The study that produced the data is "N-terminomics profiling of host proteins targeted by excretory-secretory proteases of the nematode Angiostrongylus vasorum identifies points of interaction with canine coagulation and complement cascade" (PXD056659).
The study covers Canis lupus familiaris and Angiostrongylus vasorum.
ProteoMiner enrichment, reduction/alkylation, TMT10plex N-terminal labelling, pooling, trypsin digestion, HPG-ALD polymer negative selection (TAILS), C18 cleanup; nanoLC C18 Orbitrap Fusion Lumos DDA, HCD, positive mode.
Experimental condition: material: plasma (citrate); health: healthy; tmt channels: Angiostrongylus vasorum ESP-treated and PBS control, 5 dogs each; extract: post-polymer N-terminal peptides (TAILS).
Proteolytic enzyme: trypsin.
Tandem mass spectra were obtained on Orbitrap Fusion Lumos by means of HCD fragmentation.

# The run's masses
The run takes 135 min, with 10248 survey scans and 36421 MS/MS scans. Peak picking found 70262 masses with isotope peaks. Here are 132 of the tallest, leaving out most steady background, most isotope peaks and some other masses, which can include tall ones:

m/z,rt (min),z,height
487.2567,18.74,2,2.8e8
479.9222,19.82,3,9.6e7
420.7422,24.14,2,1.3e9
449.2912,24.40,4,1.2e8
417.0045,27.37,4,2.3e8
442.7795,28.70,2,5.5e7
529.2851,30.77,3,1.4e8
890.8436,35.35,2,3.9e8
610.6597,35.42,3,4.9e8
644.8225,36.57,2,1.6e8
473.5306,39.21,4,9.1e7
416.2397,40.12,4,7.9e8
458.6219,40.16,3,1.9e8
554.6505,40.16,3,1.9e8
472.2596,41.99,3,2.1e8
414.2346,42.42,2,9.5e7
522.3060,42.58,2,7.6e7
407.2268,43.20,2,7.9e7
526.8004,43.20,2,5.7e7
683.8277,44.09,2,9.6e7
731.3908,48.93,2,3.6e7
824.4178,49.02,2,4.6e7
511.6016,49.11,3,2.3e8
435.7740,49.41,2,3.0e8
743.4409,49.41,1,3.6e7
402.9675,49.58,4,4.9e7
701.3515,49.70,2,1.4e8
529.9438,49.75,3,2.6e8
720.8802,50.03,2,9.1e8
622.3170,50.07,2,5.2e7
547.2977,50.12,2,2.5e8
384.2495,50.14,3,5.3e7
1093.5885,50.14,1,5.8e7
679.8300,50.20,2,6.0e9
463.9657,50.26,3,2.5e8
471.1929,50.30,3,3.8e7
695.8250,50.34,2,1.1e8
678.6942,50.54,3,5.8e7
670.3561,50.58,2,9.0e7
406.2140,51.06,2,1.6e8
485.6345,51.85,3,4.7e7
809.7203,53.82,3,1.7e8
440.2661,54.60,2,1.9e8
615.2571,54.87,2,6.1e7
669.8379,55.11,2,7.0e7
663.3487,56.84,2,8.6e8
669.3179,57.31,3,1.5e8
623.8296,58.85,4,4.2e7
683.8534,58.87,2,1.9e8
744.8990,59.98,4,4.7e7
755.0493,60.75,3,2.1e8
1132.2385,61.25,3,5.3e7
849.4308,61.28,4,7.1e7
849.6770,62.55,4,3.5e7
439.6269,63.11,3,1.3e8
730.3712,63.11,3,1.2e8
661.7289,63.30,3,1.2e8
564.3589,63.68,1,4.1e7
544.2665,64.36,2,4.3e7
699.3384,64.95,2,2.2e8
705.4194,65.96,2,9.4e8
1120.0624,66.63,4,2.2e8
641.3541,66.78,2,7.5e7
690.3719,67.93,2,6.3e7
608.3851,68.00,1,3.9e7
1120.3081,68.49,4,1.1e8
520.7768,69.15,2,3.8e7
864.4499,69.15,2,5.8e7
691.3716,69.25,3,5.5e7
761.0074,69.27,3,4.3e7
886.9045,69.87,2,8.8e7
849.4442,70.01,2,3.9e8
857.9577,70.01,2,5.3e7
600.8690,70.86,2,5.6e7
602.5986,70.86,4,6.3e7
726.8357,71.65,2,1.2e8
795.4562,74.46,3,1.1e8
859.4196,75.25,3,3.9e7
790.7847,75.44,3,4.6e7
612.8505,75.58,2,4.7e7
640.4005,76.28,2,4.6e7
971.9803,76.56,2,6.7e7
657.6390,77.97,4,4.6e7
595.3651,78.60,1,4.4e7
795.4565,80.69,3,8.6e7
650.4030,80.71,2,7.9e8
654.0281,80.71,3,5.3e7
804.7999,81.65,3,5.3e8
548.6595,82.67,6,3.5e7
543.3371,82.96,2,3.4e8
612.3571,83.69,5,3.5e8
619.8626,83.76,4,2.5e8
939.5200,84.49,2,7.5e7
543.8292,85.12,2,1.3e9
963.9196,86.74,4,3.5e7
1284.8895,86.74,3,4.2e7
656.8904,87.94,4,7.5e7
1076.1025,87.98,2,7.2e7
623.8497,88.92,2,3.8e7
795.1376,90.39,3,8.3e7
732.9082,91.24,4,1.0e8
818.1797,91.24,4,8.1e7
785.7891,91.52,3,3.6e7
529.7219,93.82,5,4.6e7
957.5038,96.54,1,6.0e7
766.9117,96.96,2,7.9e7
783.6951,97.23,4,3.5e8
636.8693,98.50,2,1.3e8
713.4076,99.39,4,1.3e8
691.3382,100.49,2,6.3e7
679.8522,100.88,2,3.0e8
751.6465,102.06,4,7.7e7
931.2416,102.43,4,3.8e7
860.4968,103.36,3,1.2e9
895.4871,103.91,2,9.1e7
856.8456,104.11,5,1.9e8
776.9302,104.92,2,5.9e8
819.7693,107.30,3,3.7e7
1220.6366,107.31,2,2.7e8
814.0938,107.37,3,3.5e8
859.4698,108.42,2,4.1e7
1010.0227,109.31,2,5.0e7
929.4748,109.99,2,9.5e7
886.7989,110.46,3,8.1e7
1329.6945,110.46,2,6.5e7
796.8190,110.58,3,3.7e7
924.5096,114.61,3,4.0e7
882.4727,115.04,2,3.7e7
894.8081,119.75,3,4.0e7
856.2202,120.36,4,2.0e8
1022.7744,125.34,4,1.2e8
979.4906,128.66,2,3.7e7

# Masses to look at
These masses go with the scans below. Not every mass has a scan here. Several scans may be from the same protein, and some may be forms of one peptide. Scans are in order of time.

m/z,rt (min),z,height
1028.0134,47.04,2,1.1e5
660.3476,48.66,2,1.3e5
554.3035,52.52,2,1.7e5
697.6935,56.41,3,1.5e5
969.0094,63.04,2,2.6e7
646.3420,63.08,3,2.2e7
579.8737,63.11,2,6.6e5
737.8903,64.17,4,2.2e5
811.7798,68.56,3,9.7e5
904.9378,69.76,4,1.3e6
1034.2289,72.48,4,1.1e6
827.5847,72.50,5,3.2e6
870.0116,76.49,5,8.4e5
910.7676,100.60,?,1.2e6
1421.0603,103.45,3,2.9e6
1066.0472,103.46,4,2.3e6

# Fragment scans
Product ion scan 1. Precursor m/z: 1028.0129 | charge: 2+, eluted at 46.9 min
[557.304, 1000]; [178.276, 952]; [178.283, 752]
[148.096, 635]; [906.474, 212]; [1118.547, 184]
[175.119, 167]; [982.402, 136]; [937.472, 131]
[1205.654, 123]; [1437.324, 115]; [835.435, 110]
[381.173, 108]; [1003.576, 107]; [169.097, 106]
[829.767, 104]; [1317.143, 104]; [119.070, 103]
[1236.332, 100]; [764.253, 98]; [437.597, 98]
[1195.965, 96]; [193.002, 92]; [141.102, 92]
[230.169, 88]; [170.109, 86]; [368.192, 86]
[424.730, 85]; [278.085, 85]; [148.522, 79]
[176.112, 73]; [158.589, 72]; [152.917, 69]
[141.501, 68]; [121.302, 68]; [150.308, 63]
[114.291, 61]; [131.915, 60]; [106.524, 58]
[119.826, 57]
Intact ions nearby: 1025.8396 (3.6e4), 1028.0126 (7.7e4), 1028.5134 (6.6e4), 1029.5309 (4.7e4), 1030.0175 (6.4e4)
Peak assignments:
175.12: y1+
230.17: whole tag
381.17: internal PDAP
557.30: y5+
835.44: b6+
906.47: b7+
937.47: y9+
1118.55: b9+
Peptide: (tmt)-STSQTTAPDAPPDPAVDR, probability 0.80

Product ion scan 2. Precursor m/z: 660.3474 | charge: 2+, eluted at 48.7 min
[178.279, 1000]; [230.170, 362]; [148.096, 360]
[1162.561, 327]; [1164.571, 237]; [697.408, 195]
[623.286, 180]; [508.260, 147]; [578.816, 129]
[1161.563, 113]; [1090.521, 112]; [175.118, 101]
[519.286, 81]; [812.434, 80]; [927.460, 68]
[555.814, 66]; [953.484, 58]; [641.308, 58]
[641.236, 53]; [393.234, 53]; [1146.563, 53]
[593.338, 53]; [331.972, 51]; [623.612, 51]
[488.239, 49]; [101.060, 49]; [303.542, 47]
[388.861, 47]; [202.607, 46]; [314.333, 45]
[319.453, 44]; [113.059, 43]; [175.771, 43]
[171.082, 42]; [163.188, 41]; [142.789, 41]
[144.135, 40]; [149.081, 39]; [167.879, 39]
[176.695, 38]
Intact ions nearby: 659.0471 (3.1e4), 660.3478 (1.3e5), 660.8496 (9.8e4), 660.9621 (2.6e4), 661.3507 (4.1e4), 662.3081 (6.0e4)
Peak assignments:
230.17: whole tag
393.23: b1+
508.26: b2+
623.29: b3+
697.41: y4+
812.43: y5+
927.46: y6+
Peptide: (tmt)-YDDGTYK(tmt), probability 0.90

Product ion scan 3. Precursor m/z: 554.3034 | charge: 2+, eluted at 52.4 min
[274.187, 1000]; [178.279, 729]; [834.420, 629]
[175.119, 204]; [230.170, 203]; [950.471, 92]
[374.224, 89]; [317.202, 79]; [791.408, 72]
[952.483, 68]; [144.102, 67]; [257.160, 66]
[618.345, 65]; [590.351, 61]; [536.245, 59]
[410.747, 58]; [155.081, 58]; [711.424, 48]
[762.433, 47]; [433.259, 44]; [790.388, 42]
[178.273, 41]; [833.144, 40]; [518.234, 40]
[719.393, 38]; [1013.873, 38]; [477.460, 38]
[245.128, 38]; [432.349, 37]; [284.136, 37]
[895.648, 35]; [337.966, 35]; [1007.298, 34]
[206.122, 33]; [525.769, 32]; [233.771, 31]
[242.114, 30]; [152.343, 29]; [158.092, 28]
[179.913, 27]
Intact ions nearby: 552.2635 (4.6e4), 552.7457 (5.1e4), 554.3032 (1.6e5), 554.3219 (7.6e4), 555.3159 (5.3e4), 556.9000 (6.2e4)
Peak assignments:
155.08: internal GP
158.09: y1-NH3+
175.12: y1+
230.17: whole tag
245.13: internal PF
257.16: y2-NH3+
274.19: y2+
317.20: b1+
374.22: b2+
590.35: a4+
618.35: b4+
719.39: b5+
791.41: y7+
834.42: b6+
Peptide: (tmt)-SGPFTDVR, probability 0.99

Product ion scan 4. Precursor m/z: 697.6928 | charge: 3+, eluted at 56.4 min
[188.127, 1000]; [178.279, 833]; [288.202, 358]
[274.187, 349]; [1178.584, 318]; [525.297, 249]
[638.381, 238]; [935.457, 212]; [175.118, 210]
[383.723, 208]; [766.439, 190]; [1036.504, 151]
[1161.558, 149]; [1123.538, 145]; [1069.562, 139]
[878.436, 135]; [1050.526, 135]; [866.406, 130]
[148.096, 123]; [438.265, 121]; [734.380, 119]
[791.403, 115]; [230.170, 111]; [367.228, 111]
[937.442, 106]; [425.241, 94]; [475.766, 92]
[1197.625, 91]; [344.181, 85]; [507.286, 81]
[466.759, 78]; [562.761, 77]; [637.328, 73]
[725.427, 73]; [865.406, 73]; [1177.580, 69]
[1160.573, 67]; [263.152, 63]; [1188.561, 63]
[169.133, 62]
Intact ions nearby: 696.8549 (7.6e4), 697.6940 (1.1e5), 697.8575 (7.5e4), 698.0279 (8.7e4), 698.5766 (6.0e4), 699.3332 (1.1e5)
Compared with scan 3, this peptide measures about 983.46 Da heavier. Recurring here: scan 3's y1+, y2+ and y7+.
Peak assignments:
175.12: y1+
230.17: whole tag
263.15: b3++
274.19: y2+
367.23: b1+
383.72: b5++
425.24: b6-H2O++
438.27: b2+
475.77: b7-H2O++
507.29: b3-H2O+
525.30: b3+
637.33: y5+
638.38: b4+
734.38: y6+
766.44: b5+
791.40: y7+
878.44: y8+
935.46: y9+
1036.50: y10+
1123.54: y11+
Peptide: (tmt)-HASLQTTSTGSGPFTDVR, probability 0.99

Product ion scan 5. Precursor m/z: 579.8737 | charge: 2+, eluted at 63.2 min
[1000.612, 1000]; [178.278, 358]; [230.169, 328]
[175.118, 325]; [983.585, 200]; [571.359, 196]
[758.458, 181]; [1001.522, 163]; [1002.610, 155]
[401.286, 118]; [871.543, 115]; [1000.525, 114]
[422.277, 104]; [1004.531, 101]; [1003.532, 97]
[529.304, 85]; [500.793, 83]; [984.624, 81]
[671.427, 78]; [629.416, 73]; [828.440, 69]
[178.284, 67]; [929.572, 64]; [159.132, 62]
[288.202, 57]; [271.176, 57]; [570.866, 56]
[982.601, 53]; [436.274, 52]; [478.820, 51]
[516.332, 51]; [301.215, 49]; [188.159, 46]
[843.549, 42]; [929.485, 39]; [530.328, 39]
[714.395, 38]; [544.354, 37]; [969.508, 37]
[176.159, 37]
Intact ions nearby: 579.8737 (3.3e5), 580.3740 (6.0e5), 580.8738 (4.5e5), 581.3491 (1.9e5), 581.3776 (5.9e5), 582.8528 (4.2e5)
Peak assignments:
175.12: y1+
230.17: whole tag
271.18: y2-NH3+
288.20: y2+
401.29: y3+
570.87: precursor-H2O++
571.36: precursor-NH3++
758.46: b6+
843.55: a7+
871.54: b7+
984.62: b8+
Peptide: (tmt)-SLASGLILR, probability 0.40; or (tmt)-LGTAVSLLR, probability 0.15
Different peptides fit this precursor.

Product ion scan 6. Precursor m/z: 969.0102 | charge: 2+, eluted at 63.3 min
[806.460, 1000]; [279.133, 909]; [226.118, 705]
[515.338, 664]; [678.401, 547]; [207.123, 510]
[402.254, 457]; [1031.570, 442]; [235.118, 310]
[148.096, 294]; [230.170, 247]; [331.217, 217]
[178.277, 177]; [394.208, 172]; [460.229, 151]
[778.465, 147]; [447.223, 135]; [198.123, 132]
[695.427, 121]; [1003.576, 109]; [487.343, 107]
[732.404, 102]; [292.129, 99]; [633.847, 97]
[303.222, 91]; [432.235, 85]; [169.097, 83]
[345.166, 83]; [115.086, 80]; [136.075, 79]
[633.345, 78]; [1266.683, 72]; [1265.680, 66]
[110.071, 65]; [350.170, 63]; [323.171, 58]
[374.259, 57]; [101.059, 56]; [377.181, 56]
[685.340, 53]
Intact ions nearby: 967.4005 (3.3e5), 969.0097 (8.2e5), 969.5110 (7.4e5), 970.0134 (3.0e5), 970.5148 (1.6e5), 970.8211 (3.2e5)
Peak assignments:
110.07: imm H
136.08: imm Y
169.10: internal PA
198.12: internal QP-CO
207.12: internal PH-CO
226.12: internal QP
230.17: whole tag
235.12: internal PH
279.13: y2+
292.13: internal YQ
303.22: a1+
323.17: internal PQP
331.22: b1+
350.17: y3+
374.26: a2+
394.21: internal PQPA
402.25: b2+
447.22: y4+
460.23: internal PQPH
487.34: a3+
515.34: b3+
633.35: b9++
633.85: b9++ isotope
678.40: b4+
685.34: internal PQPHPQ
778.47: a5+
806.46: b5+
1003.58: a7+
1031.57: b7+
1265.68: b9+
1266.68: b9+ isotope
Peptide: (tmt)-TAIYQPQPHPQPAPY, probability 0.99

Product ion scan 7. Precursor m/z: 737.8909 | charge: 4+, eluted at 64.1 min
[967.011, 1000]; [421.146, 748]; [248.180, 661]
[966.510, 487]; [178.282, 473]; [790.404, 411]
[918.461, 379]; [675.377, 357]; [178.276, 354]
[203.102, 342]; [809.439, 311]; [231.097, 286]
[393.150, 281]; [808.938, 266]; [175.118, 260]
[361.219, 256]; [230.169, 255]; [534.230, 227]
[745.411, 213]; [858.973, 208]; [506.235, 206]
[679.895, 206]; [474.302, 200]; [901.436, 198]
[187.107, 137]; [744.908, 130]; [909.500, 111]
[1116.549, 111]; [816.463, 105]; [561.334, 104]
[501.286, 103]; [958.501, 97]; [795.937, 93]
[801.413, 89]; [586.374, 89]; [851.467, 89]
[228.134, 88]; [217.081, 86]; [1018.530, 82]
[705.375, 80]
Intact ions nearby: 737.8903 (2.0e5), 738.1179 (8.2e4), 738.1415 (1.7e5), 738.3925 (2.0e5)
Peak assignments:
175.12: y1+
230.17: whole tag
361.22: y3+
474.30: y4+
561.33: y5+
586.37: internal IDK(tmt)
675.38: y6+
744.91: b9++
745.41: b9++ isotope
790.40: y7+
808.94: b10++
809.44: b10++ isotope
901.44: y8-NH3+
918.46: y8+
966.51: b13++
967.01: b13++ isotope
Peptide: (tmt)-TEIDK(tmt)PSQMQVTDVQDNSISVR, probability 0.90

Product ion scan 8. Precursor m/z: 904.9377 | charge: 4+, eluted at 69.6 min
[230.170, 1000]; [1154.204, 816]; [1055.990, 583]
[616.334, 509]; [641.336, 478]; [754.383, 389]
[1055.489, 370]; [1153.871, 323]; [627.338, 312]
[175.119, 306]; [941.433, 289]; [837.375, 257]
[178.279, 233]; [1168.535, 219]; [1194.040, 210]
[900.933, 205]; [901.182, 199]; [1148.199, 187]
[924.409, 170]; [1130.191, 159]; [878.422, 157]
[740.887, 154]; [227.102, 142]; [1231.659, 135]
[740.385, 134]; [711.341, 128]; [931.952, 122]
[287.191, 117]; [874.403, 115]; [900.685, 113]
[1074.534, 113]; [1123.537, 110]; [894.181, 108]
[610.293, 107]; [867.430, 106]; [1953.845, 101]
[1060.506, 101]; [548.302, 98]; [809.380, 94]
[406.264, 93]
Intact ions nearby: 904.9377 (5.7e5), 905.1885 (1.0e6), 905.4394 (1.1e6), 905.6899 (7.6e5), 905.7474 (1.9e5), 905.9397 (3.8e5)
Peak assignments:
175.12: y1+
227.10: internal PE
230.17: whole tag
287.19: b1+
406.26: a2+
548.30: b3+
610.29: y5+
616.33: y8++
641.34: b7++
711.34: y6+
754.38: b9++
809.38: a5+
837.38: b5+
867.43: b11++
874.40: y7+
900.69: precursor-NH3++++
900.93: precursor-NH3++++ isotope
901.18: precursor-NH3++++ 2nd isotope
924.41: b6+
931.95: b12++
1055.49: y15++
1055.99: y15++ isotope
1148.20: b23+++
1168.54: y17++
1231.66: y8+
Peptide: (tmt)-GFNC(cam)ESK(tmt)PEPEETC(cam)FDK(tmt)YTGNTYR, probability 0.99

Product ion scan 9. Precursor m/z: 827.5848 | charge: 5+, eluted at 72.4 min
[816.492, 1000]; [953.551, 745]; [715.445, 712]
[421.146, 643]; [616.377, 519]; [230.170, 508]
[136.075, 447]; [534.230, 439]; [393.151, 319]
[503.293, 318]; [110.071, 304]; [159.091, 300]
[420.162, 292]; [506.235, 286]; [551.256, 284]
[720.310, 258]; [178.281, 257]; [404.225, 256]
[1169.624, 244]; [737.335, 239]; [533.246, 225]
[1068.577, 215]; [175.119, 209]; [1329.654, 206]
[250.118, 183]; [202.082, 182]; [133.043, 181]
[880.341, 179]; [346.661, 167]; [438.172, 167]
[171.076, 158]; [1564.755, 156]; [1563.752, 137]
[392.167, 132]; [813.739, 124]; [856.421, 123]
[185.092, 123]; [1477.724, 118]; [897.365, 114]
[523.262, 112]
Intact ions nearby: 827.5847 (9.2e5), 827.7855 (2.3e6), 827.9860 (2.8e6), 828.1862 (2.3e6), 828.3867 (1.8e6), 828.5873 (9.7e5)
Peak assignments:
110.07: imm H
133.04: imm C(cam)
136.08: imm Y
159.09: imm W
175.12: y1+
202.08: internal SN
230.17: whole tag
404.23: y3+
420.16: b4-H2O+
421.15: b4-NH3+
438.17: b4+
503.29: y4+
523.26: a5+
533.25: b5-H2O+
534.23: b5-NH3+
551.26: b5+
616.38: y5+
715.45: y6+
720.31: b6-NH3+
737.34: b6+
816.49: y7+
880.34: b7-NH3+
897.37: b7+
953.55: y8+
1068.58: y9+
1169.62: y10+
1329.65: y11+
1563.75: y13+
1564.76: y13+ isotope
Peptide: QDGHLWC(cam)STTSNYEQDQK(tmt)YSFC(cam)TDHTVLVQTR, probability 0.90

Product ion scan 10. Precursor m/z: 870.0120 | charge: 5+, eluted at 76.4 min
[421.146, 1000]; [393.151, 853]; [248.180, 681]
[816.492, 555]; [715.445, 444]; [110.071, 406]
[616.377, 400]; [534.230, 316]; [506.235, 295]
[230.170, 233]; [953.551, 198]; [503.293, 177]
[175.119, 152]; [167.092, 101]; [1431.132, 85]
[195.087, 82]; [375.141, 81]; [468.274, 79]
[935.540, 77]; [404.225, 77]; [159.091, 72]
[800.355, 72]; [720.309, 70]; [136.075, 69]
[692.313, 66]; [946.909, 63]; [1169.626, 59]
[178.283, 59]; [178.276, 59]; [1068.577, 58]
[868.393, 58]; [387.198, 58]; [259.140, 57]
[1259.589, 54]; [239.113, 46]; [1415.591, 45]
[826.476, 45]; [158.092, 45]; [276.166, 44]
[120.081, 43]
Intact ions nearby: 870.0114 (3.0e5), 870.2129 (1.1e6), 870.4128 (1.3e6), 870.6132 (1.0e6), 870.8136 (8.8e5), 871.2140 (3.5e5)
Peak assignments:
110.07: imm H
120.08: imm F
136.08: imm Y
158.09: y1-NH3+
159.09: imm W
167.09: internal GH-CO
175.12: y1+
195.09: internal GH
230.17: whole tag
239.11: internal HT
259.14: y2-NH3+
276.17: y2+
387.20: y3-NH3+
404.23: y3+
468.27: y8-H2O++
503.29: y4+
616.38: y5+
715.45: y6+
800.36: b12++
816.49: y7+
935.54: y8-H2O+
953.55: y8+
1068.58: y9+
1169.63: y10+
Peptide: (tmt)-Q(-nh3)DGHLWC(cam)STTSNYEQDQK(tmt)YSFC(cam)TDHTVLVQTR, probability 0.20; or (tmt)-QDGHLWC(cam)STTSN(-nh3)YEQDQK(tmt)YSFC(cam)TDHTVLVQTR, probability 0.10
Localization is not certain.

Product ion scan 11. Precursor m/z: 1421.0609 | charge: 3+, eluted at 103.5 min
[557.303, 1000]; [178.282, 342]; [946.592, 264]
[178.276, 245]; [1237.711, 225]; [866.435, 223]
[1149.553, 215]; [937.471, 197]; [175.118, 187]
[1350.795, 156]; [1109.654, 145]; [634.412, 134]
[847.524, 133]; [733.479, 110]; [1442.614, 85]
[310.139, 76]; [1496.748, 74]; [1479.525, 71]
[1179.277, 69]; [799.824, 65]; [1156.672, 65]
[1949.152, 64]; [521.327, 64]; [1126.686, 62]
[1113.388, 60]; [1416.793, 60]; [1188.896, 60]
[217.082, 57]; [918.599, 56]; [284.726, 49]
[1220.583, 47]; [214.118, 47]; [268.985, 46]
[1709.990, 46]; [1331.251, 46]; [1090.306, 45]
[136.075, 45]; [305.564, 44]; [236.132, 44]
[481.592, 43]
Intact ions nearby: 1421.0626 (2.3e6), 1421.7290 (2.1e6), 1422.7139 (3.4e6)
Peak assignments:
136.08: imm Y
175.12: y1+
214.12: internal VN
217.08: internal SE
310.14: internal PPD
521.33: b2+
557.30: y5+
634.41: b3+
733.48: b4+
847.52: b5+
866.44: y8+
918.60: a6+
937.47: y9+
946.59: b6+
1109.65: b7+
1149.55: y11+
1220.58: y12+
1237.71: b8+
1350.80: b9+
Peptide: K(tmt)YIVNVYQISEEGEQSLILSTSQTTAPDAPPDPAVDR, probability 0.90

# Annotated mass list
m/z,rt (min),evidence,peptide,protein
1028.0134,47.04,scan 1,(tmt)-STSQTTAPDAPPDPAVDR (uncertain),"FN1, if the peptide is right"
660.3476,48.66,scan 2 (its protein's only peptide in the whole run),(tmt)-YDDGTYK(tmt),"Phosphatidylinositol 3,4,5-trisphosphate-dependent Rac exchanger 1 protein (A0A8C0P8P2) (rests on one peptide)"
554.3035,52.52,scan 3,(tmt)-SGPFTDVR,FN1
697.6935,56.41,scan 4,(tmt)-HASLQTTSTGSGPFTDVR,FN1
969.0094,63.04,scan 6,(tmt)-TAIYQPQPHPQPAPY,FN1
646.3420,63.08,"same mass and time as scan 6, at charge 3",(tmt)-TAIYQPQPHPQPAPY,FN1
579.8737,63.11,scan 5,(tmt)-SLASGLILR (only a guess),-
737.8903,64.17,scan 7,(tmt)-TEIDK(tmt)PSQMQVTDVQDNSISVR,a variant or close relative of FN1
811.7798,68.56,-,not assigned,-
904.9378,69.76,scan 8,(tmt)-GFNC(cam)ESK(tmt)PEPEETC(cam)FDK(tmt)YTGNTYR,FN1
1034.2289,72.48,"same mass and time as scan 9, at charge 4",QDGHLWC(cam)STTSNYEQDQK(tmt)YSFC(cam)TDHTVLVQTR,FN1
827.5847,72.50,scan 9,QDGHLWC(cam)STTSNYEQDQK(tmt)YSFC(cam)TDHTVLVQTR,FN1
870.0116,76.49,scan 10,(tmt)-Q(-nh3)DGHLWC(cam)STTSNYEQDQK(tmt)YSFC(cam)TDHTVLVQTR (only a guess),"FN1, if the peptide is right"
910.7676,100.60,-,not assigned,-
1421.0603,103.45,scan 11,K(tmt)YIVNVYQISEEGEQSLILSTSQTTAPDAPPDPAVDR,FN1
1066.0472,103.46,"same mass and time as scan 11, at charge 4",K(tmt)YIVNVYQISEEGEQSLILSTSQTTAPDAPPDPAVDR,FN1

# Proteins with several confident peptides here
- Scans 3, 4, 6, 7, 8, 9 and 11: 7 peptides of Fibronectin (FN1, Q28275, Canis lupus) or of its close relatives. Scans 1 and 10 may belong here too.